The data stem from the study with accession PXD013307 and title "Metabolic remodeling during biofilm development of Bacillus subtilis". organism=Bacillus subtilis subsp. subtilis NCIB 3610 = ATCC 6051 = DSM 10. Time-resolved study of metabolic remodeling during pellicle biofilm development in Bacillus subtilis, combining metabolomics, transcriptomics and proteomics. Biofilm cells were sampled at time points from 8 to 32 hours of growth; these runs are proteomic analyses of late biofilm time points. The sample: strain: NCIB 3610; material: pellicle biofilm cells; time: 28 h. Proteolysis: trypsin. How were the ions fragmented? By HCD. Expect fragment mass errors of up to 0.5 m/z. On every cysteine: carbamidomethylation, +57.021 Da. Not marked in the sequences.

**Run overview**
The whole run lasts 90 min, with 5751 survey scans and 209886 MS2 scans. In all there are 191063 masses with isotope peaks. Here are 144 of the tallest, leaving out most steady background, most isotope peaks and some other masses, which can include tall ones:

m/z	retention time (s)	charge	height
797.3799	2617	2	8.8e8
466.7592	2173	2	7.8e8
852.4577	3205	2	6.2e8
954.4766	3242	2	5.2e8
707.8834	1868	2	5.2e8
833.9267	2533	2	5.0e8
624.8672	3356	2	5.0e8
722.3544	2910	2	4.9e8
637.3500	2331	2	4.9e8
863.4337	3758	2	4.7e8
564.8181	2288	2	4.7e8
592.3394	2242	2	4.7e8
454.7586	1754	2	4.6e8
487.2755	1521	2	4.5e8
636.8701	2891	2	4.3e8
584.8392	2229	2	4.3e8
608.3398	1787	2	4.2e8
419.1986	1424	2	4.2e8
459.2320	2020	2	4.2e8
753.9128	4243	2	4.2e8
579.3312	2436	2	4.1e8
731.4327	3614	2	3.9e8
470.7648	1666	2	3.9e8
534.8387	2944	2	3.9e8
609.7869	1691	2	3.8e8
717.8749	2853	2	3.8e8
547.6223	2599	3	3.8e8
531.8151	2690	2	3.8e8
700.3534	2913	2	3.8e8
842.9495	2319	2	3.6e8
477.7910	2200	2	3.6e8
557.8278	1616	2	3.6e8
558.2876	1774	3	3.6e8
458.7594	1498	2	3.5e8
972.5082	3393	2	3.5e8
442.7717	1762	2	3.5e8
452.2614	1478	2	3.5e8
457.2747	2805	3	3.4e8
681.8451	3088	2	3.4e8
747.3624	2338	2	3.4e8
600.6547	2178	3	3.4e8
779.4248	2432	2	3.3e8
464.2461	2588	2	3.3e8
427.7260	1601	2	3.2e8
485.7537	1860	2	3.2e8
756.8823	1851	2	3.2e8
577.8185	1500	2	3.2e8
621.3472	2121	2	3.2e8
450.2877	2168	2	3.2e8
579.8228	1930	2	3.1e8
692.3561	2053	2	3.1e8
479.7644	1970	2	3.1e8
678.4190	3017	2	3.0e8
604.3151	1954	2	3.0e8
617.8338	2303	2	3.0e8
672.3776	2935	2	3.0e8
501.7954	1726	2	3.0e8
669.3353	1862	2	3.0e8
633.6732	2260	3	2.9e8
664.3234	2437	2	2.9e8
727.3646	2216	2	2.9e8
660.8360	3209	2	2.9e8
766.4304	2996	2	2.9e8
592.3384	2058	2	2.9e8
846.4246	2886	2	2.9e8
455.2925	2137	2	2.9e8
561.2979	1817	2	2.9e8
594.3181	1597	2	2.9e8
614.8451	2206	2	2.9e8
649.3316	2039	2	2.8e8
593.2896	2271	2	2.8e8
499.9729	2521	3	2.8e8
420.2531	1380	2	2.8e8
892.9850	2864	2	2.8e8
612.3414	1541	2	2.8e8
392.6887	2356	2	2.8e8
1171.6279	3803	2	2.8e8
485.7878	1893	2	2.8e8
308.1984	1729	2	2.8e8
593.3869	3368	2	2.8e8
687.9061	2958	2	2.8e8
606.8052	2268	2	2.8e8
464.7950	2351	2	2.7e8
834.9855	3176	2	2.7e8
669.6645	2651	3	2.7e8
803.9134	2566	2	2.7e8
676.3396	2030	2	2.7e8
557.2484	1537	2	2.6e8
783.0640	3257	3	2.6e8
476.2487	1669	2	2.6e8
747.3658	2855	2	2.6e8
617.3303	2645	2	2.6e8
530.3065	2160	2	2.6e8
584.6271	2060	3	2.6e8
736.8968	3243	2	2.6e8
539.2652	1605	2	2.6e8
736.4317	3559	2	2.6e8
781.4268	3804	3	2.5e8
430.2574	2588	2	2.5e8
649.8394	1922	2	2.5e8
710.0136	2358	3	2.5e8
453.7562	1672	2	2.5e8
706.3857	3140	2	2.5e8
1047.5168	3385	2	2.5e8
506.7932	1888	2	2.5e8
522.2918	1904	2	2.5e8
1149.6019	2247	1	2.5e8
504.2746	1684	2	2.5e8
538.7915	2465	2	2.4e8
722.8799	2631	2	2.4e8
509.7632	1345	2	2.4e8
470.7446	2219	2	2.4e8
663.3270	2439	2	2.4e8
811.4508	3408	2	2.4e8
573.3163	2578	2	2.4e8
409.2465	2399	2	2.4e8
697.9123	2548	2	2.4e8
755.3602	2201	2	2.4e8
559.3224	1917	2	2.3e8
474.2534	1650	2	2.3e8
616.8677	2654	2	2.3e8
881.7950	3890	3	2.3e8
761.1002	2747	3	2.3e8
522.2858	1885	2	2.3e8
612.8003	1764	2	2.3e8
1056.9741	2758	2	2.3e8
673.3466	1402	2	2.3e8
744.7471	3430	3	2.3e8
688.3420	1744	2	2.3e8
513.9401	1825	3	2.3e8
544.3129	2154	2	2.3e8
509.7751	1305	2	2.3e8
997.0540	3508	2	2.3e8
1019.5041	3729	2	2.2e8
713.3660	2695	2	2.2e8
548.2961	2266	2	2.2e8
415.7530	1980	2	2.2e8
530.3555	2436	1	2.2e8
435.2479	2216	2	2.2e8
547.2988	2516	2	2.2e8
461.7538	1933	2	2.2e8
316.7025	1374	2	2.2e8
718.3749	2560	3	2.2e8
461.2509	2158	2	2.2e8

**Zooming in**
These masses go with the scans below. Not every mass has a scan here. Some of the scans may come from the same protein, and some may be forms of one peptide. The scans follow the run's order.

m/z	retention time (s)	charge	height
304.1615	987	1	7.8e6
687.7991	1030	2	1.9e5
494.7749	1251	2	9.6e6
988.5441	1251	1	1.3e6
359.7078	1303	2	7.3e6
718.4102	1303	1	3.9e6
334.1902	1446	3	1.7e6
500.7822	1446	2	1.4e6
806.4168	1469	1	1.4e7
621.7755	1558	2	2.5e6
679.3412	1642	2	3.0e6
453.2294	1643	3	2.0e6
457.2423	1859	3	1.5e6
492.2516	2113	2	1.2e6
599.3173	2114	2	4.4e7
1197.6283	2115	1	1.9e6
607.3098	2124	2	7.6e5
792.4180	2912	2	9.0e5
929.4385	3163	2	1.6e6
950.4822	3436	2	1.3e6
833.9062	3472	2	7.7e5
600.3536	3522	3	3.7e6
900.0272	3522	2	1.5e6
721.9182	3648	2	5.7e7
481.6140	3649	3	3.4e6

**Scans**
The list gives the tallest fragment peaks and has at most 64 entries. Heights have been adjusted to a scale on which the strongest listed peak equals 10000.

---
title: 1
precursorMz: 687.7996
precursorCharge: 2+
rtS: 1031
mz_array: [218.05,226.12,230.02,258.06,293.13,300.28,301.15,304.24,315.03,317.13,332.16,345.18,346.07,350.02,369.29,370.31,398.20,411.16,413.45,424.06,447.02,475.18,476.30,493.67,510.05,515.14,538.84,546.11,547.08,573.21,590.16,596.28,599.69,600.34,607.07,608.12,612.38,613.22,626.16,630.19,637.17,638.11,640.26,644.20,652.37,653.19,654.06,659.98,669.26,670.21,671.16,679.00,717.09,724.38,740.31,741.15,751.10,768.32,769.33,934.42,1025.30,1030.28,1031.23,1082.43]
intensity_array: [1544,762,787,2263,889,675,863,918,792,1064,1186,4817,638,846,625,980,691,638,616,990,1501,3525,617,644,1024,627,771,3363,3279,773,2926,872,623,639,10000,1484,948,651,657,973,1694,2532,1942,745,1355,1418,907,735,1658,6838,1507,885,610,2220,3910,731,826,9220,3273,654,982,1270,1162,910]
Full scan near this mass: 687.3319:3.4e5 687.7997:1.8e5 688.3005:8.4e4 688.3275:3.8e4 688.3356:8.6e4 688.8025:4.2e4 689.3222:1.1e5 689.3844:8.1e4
Rank 1: RSTPPTQPCGCN
Estimated confidence: confident
Other contenders: n/a
Ion assignments:
- 293.13: y2
- 350.02: y3
- 510.05: y4
- 607.07: y5
- 1030.28: y9
- 345.18: b3
- 640.26: b6
- 768.32: b7
- 1025.30: b9
- 1082.43: b10
- 332.16: y3-H2O
- 590.16: y5-NH3
- 717.09: y6-H2O
- 226.12: b2-H2O
- 424.06: b4-H2O
- 317.13: a3
- 679.00: parent-H2O++
- 608.12: y5 M+1
- 769.33: b7 M+1

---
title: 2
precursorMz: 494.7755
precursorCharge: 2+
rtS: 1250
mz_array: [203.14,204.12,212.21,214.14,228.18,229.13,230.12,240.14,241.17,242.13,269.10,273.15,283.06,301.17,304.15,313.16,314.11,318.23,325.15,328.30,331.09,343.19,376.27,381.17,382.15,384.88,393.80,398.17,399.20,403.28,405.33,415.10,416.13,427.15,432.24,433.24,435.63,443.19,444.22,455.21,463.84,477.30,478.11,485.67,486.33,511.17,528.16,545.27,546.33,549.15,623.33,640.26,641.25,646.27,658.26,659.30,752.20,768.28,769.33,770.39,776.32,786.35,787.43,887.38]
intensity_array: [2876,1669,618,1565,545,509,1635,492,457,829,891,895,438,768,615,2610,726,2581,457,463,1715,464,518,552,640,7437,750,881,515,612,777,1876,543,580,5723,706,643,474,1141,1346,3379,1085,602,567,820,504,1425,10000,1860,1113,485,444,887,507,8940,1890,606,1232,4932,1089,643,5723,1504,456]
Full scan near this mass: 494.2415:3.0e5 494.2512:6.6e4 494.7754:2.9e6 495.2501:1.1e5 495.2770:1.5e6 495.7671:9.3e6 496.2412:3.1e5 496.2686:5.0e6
Rank 1: TTQILNNGK
Estimated confidence: confident
Other contenders: n/a
Ion assignments:
- 204.12: y2
- 318.23: y3
- 432.24: y4
- 545.27: y5
- 273.15: y5++
- 658.26: y6
- 786.35: y7
- 393.80: y7++
- 887.38: y8
- 203.14: b2
- 331.09: b3
- 444.22: b4
- 301.17: y3-NH3
- 313.16: b3-H2O
- 427.15: b4-NH3
- 768.28: b7-NH3
- 433.24: y4 M+1
- 546.33: y5 M+1
- 659.30: y6 M+1
- 787.43: y7 M+1

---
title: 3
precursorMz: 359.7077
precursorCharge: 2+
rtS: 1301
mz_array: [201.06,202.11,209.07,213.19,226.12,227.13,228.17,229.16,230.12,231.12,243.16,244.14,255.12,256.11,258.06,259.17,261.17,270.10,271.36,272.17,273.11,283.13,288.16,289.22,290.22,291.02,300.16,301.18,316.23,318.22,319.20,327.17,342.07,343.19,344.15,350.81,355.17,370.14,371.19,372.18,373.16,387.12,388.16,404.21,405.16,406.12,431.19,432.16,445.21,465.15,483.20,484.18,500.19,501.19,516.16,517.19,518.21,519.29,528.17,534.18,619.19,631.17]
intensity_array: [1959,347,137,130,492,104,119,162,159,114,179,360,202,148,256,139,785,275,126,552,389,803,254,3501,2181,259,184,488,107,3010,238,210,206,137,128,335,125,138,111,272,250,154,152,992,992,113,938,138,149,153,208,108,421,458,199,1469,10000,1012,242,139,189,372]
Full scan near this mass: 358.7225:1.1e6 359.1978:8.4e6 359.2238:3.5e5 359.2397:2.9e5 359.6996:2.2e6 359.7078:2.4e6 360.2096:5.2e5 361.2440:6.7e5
Rank 1: SLSIGNK
Estimated confidence: fairly confident
Other contenders: n/a
Ion assignments:
- 261.17: y2
- 318.22: y3
- 431.19: y4
- 518.21: y5
- 201.06: b2
- 288.16: b3
- 244.14: y2-NH3
- 301.18: y3-NH3
- 500.19: y5-H2O
- 501.19: y5-NH3
- 270.10: b3-H2O
- 432.16: y4 M+1
- 519.29: y5 M+1

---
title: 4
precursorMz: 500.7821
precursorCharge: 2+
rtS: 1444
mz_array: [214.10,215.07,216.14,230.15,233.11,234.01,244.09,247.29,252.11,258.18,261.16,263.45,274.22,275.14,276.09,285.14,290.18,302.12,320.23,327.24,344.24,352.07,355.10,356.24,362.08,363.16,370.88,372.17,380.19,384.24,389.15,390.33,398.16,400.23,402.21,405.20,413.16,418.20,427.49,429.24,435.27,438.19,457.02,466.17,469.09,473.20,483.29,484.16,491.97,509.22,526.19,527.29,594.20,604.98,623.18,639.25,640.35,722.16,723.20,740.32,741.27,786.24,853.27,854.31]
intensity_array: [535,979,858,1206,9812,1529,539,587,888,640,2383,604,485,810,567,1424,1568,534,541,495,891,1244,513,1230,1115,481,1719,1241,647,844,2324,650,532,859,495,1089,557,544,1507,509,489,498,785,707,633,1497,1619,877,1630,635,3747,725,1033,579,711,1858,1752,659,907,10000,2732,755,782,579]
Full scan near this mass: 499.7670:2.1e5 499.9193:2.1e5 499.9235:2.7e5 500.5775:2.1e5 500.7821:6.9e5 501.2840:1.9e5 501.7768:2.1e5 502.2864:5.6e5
Rank 1: FITLHNGAK
Estimated confidence: confident
Other contenders: n/a
Ion assignments:
- 275.14: y3
- 389.15: y4
- 526.19: y5
- 639.25: y6
- 320.23: y6++
- 740.32: y7
- 370.88: y7++
- 261.16: b2
- 362.08: b3
- 509.22: y5-NH3
- 594.20: b5-H2O
- 233.11: a2
- 491.97: parent-H2O++
- 390.33: y4 M+1
- 527.29: y5 M+1
- 741.27: y7 M+1

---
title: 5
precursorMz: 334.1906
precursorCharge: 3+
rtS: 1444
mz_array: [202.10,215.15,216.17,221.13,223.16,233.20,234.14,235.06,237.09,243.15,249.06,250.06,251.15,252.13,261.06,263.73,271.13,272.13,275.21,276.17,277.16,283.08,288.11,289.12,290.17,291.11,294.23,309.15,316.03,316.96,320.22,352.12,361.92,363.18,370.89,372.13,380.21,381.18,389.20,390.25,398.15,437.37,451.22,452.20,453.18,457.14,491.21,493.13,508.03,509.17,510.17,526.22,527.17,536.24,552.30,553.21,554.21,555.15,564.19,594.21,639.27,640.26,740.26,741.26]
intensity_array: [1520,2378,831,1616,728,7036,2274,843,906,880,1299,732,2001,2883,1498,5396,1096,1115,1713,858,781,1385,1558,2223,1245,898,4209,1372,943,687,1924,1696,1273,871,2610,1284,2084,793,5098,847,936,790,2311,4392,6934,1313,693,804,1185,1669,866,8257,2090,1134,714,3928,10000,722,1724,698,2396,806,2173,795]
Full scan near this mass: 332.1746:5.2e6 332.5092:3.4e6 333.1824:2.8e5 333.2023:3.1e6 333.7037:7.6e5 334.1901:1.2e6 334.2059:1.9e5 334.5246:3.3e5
Same neutral mass as scan 4, at another charge and at about the same time. Shared peaks include scan 4's b2, y3, y4, y5, y6, y6++, y7 and y7++.
Rank 1: FITLHNGAK
Estimated confidence: confident
Other contenders: n/a
Ion assignments:
- 275.21: y3
- 389.20: y4
- 526.22: y5
- 263.73: y5++
- 639.27: y6
- 320.22: y6++
- 740.26: y7
- 370.89: y7++
- 261.06: b2
- 243.15: b2-H2O
- 594.21: b5-H2O
- 233.20: a2
- 390.25: y4 M+1
- 527.17: y5 M+1
- 640.26: y6 M+1
- 741.26: y7 M+1

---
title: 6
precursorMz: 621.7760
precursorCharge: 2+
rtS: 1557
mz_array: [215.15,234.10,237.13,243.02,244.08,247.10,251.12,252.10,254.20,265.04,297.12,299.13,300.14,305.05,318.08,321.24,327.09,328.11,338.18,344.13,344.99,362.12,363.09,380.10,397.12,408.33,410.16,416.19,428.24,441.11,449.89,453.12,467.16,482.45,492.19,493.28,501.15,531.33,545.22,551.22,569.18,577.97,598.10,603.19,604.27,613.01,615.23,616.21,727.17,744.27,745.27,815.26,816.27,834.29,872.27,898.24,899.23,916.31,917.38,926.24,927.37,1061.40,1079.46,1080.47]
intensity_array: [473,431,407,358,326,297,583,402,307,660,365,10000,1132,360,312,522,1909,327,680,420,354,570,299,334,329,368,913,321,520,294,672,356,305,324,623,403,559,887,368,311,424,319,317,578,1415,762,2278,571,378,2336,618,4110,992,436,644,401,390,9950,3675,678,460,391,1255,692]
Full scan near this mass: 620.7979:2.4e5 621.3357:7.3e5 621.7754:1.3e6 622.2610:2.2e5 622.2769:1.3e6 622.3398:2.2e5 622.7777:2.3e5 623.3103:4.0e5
Rank 1: YYTAENYYR
Estimated confidence: confident
Other contenders: n/a
Ion assignments:
- 338.18: y2
- 501.15: y3
- 615.23: y4
- 744.27: y5
- 815.26: y6
- 916.31: y7
- 1079.46: y8
- 327.09: b2
- 428.24: b3
- 1061.40: y8-H2O
- 531.33: y8-H2O++
- 410.16: b3-H2O
- 299.13: a2
- 616.21: y4 M+1
- 745.27: y5 M+1
- 816.27: y6 M+1
- 917.38: y7 M+1
- 1080.47: y8 M+1

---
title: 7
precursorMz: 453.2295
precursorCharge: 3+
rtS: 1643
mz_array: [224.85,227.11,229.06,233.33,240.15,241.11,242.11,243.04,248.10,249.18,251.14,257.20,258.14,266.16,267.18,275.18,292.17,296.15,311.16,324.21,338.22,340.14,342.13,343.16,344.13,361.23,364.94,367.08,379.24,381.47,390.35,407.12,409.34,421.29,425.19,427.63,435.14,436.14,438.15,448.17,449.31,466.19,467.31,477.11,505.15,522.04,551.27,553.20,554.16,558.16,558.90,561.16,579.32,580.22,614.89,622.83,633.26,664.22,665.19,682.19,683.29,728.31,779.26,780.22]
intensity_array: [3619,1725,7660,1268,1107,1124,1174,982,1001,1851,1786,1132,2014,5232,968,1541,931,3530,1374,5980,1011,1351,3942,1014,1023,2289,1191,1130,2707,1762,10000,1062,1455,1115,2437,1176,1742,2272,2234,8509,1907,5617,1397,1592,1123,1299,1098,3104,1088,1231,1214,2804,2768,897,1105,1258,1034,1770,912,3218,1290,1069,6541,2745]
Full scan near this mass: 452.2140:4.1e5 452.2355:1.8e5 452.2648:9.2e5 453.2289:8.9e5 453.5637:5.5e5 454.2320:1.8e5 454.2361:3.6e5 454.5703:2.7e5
Rank 1: HQLSLPEDYQK
Estimated confidence: confident
Other contenders: n/a
Ion assignments:
- 275.18: y2
- 438.15: y3
- 553.20: y4
- 682.19: y5
- 342.13: y5++
- 779.26: y6
- 390.35: y6++
- 266.16: b2
- 379.24: b3
- 466.19: b4
- 579.32: b5
- 258.14: y2-NH3
- 248.10: b2-H2O
- 448.17: b4-H2O
- 449.31: b4-H2O M+1
- 467.31: b4 M+1
- 554.16: y4 M+1
- 580.22: b5 M+1
- 683.29: y5 M+1
- 780.22: y6 M+1

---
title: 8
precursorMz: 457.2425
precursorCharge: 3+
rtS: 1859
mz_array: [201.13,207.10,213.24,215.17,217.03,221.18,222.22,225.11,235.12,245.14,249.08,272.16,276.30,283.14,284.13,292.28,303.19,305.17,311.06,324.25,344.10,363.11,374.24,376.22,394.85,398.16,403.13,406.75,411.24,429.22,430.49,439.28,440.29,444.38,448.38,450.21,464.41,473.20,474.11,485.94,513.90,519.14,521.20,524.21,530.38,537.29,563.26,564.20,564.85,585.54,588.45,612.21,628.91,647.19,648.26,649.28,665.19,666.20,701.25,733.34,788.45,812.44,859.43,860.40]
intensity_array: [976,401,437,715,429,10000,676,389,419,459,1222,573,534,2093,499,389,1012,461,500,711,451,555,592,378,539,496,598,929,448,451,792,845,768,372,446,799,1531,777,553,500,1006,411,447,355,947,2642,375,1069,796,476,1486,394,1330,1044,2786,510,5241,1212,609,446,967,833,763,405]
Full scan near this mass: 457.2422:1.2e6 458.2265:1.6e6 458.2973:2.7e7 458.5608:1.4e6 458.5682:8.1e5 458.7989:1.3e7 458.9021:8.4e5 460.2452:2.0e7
Rank 1: FYAEASIDVAKR
Estimated confidence: confident
Other contenders: n/a
Ion assignments:
- 303.19: y2
- 374.24: y3
- 473.20: y4
- 588.45: y5
- 788.45: y7
- 394.85: y7++
- 859.43: y8
- 530.38: y10++
- 311.06: b2
- 564.20: b5-H2O
- 283.14: a2
- 860.40: y8 M+1

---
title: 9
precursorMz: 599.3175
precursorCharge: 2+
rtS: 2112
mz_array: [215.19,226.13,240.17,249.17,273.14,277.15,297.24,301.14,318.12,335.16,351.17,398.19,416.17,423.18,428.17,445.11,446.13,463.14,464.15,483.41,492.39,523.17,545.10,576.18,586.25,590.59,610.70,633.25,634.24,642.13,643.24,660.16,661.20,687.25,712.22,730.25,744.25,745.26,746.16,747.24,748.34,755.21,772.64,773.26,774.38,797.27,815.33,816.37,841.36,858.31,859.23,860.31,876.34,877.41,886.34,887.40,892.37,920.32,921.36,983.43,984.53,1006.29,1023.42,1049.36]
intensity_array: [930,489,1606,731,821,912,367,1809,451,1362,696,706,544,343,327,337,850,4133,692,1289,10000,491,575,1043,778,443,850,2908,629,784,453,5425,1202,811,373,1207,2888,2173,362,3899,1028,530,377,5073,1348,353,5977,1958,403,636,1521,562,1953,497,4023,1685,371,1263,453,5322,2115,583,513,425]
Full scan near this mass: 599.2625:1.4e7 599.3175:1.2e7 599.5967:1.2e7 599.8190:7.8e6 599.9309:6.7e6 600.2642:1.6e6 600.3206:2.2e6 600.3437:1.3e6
Rank 1: TLPAAGTYTFR
Estimated confidence: confident
Other contenders: n/a
Ion assignments:
- 423.18: y3
- 586.25: y4
- 687.25: y5
- 744.25: y6
- 815.33: y7
- 886.34: y8
- 983.43: y9
- 492.39: y9++
- 215.19: b2
- 876.34: b9
- 1023.42: b10
- 335.16: y5-H2O++
- 797.27: y7-H2O
- 858.31: b9-H2O
- 816.37: y7 M+1
- 877.41: b9 M+1
- 887.40: y8 M+1
- 984.53: y9 M+1

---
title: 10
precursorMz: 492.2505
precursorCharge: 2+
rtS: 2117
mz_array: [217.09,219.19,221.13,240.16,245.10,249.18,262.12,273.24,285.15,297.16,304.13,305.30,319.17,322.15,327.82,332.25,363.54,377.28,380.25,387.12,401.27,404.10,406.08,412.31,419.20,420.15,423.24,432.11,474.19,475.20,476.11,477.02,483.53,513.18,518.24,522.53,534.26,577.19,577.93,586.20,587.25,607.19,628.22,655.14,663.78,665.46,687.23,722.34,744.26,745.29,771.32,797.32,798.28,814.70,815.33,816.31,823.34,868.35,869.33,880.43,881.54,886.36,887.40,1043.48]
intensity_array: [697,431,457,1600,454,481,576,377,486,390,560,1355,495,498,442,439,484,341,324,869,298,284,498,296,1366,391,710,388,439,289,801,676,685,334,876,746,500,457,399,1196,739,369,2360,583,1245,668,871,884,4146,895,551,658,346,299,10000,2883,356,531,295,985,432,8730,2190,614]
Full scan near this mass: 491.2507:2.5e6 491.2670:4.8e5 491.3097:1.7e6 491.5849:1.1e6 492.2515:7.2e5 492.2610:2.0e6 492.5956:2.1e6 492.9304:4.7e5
Relative to scan 9, the neutral mass is about 214.13 Da lighter. The two peak together, so the shorter may have broken off the longer in the ion source. Recurring here: that scan's y3, y4, y5, y6, y7 and y8.
Rank 1: PAAGTYTFR
Estimated confidence: confident
Other contenders: n/a
Ion assignments:
- 322.15: y2
- 423.24: y3
- 586.20: y4
- 687.23: y5
- 744.26: y6
- 815.33: y7
- 886.36: y8
- 240.16: b3
- 297.16: b4
- 304.13: y2-H2O
- 797.32: y7-H2O
- 868.35: y8-H2O
- 745.29: y6 M+1
- 816.31: y7 M+1
- 887.40: y8 M+1

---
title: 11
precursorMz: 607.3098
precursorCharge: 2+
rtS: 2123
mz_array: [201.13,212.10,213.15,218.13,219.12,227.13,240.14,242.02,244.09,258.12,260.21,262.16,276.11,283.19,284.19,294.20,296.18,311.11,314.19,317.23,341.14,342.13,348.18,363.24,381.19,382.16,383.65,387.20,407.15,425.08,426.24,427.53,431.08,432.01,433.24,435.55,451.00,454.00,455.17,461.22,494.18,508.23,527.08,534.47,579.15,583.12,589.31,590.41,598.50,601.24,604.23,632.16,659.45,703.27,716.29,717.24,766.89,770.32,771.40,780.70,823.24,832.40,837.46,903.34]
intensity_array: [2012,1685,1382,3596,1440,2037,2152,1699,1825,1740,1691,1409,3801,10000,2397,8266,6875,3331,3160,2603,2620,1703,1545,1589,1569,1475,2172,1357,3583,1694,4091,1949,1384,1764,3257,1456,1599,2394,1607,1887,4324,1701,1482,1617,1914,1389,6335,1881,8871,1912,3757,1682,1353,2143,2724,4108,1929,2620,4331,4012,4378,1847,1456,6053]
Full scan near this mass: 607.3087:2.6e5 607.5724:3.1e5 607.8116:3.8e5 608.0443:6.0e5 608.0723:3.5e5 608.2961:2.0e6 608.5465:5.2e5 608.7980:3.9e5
Relative to scan 8, this peptide measures about 156.10 Da lighter. The peaks in common include that scan's b2. Moved by the same mass: that scan's y3 to 218.13 (y2 here), y4 to 317.23 (y3 here), y7 to 632.16 (y6 here), y8 to 703.27 (y7 here).
Rank 1: FYAEASIDVAK
Estimated confidence: confident
Other contenders: n/a
Ion assignments:
- 218.13: y2
- 317.23: y3
- 632.16: y6
- 703.27: y7
- 832.40: y8
- 903.34: y9
- 311.11: b2
- 201.13: y2-NH3
- 283.19: a2
- 598.50: parent-H2O++

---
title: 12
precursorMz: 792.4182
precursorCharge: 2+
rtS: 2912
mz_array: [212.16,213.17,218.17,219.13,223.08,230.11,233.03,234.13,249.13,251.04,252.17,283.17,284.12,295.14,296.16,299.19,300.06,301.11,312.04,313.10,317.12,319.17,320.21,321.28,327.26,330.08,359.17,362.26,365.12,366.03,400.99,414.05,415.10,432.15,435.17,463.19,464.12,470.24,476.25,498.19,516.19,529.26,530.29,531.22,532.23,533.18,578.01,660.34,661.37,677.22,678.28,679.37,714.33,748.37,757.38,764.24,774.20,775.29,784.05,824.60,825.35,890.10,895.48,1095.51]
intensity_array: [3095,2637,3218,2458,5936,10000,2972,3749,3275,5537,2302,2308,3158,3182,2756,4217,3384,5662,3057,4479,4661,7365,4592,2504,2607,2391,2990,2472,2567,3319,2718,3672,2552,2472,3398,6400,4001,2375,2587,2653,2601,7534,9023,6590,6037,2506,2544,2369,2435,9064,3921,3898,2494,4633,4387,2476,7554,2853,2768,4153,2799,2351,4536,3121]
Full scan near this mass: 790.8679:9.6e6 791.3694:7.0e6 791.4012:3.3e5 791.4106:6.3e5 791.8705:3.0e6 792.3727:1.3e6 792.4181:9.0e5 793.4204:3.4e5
Rank 1: TQSTASLFATITGASK
Estimated confidence: confident
Other contenders: n/a
Ion assignments:
- 234.13: y2
- 362.26: y4
- 463.19: y5
- 677.22: y7
- 748.37: y8
- 895.48: y9
- 1095.51: y11
- 230.11: b2
- 317.12: b3
- 660.34: y7-NH3
- 661.37: a7
- 678.28: y7 M+1

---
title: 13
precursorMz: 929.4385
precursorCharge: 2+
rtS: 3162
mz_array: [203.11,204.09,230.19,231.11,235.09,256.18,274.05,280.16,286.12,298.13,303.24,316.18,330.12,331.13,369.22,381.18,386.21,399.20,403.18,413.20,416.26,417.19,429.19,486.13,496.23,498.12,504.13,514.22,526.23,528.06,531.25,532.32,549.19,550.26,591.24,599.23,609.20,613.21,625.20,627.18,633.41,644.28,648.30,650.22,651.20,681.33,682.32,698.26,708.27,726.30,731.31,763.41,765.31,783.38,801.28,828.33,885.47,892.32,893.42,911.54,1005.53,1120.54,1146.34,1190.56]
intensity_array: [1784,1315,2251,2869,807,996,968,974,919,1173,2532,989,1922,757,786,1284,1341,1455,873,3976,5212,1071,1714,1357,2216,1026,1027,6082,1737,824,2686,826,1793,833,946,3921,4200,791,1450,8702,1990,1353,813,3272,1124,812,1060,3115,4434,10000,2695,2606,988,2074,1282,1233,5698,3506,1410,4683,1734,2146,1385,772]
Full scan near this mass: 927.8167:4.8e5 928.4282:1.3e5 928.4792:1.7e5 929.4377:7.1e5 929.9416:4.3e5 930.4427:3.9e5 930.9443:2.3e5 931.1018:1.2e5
Rank 1: TEWSFSDIELTYRPN
Estimated confidence: confident
Other contenders: n/a
Ion assignments:
- 230.19: y2
- 386.21: y3
- 549.19: y4
- 650.22: y5
- 763.41: y6
- 892.32: y7
- 1005.53: y8
- 1120.54: y9
- 231.11: b2
- 504.13: b4
- 369.22: y3-NH3
- 531.25: y4-H2O
- 399.20: b3-H2O
- 486.13: b4-H2O
- 203.11: a2
- 633.41: b5-H2O or y5-NH3
- 532.32: y4-H2O M+1
- 550.26: y4 M+1
- 893.42: y7 M+1

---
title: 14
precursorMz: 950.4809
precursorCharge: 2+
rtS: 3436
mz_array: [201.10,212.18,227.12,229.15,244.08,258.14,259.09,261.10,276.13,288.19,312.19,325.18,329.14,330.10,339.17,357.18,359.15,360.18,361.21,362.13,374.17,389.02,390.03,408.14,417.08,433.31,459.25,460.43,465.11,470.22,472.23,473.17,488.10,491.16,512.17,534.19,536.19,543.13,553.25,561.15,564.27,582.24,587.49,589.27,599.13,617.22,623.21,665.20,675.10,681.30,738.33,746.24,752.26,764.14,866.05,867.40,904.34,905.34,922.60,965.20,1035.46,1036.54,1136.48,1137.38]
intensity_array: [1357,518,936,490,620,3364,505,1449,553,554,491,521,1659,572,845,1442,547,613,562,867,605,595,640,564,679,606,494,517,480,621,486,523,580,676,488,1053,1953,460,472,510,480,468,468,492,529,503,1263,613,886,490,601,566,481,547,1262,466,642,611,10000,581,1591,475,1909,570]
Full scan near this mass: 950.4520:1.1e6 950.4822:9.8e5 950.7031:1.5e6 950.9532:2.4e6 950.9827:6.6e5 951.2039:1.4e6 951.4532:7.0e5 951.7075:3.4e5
Rank 1: SLGVMEFTLPSGFTANTK
Estimated confidence: confident
Other contenders: n/a
Ion assignments:
- 362.13: y3
- 433.31: y4
- 534.19: y5
- 681.30: y6
- 738.33: y7
- 922.60: y9
- 1035.46: y10
- 1136.48: y11
- 201.10: b2
- 258.14: b3
- 357.18: b4
- 617.22: b6
- 904.34: y9-H2O
- 339.17: b4-H2O
- 470.22: b5-H2O
- 746.24: b7-H2O
- 329.14: a4
- 589.27: a6
- 1036.54: y10 M+1
- 1137.38: y11 M+1

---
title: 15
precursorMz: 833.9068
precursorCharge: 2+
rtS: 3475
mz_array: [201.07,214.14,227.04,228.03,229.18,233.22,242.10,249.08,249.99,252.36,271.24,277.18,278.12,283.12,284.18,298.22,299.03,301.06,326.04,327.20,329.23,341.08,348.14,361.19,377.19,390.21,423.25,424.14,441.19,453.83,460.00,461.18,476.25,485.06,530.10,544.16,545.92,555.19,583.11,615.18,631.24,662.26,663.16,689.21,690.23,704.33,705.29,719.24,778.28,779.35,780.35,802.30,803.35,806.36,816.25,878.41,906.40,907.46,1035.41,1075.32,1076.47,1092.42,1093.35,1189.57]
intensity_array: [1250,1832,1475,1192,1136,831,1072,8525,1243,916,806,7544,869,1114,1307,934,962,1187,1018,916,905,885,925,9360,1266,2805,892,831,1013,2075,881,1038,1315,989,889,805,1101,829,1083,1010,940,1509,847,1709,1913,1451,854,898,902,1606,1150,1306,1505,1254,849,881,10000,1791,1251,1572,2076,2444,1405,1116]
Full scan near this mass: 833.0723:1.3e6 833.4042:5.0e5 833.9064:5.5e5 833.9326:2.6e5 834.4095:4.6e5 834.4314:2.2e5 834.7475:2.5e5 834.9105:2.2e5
Rank 1: YILANGEPFWDWR
Estimated confidence: confident
Other contenders: n/a
Ion assignments:
- 361.19: y2
- 476.25: y3
- 662.26: y4
- 906.40: y6
- 453.83: y6++
- 1035.41: y7
- 1092.42: y8
- 277.18: b2
- 390.21: b3
- 461.18: b4
- 249.08: a2
- 663.16: y4 M+1
- 907.46: y6 M+1
- 1093.35: y8 M+1

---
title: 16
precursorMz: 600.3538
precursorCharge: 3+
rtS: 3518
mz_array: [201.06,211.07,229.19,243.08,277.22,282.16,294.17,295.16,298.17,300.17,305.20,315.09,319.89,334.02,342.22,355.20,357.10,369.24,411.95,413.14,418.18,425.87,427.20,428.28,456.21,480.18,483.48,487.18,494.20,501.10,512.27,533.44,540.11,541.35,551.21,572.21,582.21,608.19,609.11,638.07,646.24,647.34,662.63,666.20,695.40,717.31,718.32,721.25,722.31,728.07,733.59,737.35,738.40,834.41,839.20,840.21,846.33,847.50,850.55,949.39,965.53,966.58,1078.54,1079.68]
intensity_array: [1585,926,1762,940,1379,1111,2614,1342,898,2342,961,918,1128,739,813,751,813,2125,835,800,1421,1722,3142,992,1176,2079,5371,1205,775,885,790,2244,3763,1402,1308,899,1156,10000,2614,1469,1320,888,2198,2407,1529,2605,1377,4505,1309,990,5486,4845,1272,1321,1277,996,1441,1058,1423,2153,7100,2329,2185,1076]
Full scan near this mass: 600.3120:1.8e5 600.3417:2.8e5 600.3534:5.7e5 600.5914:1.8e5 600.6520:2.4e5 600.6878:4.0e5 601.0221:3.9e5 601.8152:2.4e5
Rank 1: TVRVPLALDLLGAGEFK
Estimated confidence: confident
Other contenders: n/a
Ion assignments:
- 294.17: y2
- 480.18: y4
- 551.21: y5
- 608.19: y6
- 721.25: y7
- 834.41: y8
- 418.18: y8++
- 949.39: y9
- 201.06: b2
- 357.10: b3
- 456.21: b4
- 277.22: b5++
- 334.02: b6++
- 737.35: b7
- 369.24: b7++
- 850.55: b8
- 425.87: b8++
- 965.53: b9
- 483.48: b9++
- 1078.54: b10
- 540.11: b10++
- 609.11: y6 M+1
- 722.31: y7 M+1
- 738.40: b7 M+1
- 966.58: b9 M+1
- 1079.68: b10 M+1

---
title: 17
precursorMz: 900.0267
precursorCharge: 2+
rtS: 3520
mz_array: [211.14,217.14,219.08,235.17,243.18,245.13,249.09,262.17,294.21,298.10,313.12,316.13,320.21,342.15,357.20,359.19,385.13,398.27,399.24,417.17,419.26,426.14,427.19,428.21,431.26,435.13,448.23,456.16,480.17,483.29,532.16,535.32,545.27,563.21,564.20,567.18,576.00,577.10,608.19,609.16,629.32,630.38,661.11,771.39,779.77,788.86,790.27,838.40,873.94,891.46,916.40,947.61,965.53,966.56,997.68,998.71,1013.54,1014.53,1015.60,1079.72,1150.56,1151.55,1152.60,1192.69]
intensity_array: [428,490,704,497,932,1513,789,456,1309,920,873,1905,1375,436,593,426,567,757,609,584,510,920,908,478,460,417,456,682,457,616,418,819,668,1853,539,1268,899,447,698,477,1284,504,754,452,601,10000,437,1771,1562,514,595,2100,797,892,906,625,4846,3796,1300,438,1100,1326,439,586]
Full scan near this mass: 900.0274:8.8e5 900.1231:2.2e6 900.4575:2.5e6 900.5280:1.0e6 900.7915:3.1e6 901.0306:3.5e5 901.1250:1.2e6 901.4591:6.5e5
The same neutral mass as scan 16, at another charge and at about the same time. Shared peaks include scan 16's b3, b4, b9, y2, y4 and y6.
Rank 1: TVRVPLALDLLGAGEFK
Estimated confidence: fairly confident
Other contenders: n/a
Ion assignments:
- 294.21: y2
- 480.17: y4
- 608.19: y6
- 567.18: y11++
- 357.20: b3
- 456.16: b4
- 965.53: b9
- 535.32: b5-H2O
- 947.61: b9-H2O

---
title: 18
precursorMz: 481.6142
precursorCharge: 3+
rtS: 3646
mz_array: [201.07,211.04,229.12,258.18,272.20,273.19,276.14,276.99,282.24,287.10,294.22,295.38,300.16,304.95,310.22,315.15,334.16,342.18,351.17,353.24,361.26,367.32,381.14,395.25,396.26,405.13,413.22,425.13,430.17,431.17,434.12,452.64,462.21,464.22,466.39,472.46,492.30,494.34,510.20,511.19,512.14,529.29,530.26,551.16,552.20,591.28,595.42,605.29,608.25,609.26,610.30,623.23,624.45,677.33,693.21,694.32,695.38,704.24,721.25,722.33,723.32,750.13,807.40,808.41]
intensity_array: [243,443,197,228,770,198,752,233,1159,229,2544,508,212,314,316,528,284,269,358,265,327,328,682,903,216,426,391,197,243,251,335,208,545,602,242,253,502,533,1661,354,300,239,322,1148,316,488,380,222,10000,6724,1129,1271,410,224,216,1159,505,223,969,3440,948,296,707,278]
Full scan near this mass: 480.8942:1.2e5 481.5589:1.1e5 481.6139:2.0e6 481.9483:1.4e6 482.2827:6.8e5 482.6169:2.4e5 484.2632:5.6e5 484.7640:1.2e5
Compared with scan 16, this peptide measures about 356.22 Da lighter. Shared peaks include scan 16's y2, y5, y6 and y7. Shifted by that mass: scan 16's b7 to 381.14 (b4 here), b10 to 722.33 (b7 here).
Rank 1: VPLALDLLGAGEFK
Estimated confidence: confident
Other contenders: n/a
Ion assignments:
- 294.22: y2
- 551.16: y5
- 608.25: y6
- 721.25: y7
- 381.14: b4
- 722.33: b7
- 405.13: y3-H2O
- 282.24: a3
- 694.32: a7
- 552.20: y5 M+1
- 723.32: b7 M+1

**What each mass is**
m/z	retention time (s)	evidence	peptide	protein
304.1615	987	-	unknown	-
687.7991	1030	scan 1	RSTPPTQPCGCN	bslA
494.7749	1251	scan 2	TTQILNNGK	bslA
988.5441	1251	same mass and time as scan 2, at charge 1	TTQILNNGK	bslA
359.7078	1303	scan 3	SLSIGNK	bslA
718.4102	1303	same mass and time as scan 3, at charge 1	SLSIGNK	bslA
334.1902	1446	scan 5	FITLHNGAK	yokH
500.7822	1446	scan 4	FITLHNGAK	yokH
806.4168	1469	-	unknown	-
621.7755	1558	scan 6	YYTAENYYR	yokH (or a close relative)
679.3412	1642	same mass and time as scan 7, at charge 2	HQLSLPEDYQK	yokH
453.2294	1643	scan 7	HQLSLPEDYQK	yokH
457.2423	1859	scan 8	FYAEASIDVAKR	bslA
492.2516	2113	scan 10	PAAGTYTFR	bslA
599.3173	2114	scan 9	TLPAAGTYTFR	bslA
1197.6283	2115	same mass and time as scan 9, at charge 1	TLPAAGTYTFR	bslA
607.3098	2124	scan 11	FYAEASIDVAK	bslA
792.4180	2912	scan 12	TQSTASLFATITGASK	bslA
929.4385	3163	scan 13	TEWSFSDIELTYRPN	bslA
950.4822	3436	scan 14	SLGVMEFTLPSGFTANTK	bslA
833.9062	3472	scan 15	YILANGEPFWDWR	yokH (or a close relative)
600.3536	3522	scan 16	TVRVPLALDLLGAGEFK	bslA
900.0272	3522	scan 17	TVRVPLALDLLGAGEFK	bslA
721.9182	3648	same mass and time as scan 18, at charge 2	VPLALDLLGAGEFK	bslA
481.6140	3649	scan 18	VPLALDLLGAGEFK	bslA

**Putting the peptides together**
- Scans 1, 2, 3, 8, 9, 10, 11, 12, 13, 14, 16, 17 and 18: 12 peptides of Biofilm-surface layer protein A (bslA, P71014). These scans cover residues 44-74, 78-95, 105-130, 137-147 and 152-181 of its 181 residues.
- Scans 4, 5, 6, 7 and 15: 4 peptides of SPbeta prophage-derived uncharacterized protein YokH (yokH, O31999). These scans cover residues 55-74 and 162-183 of its 185 residues. 2 of the peptides could also come from a close relative.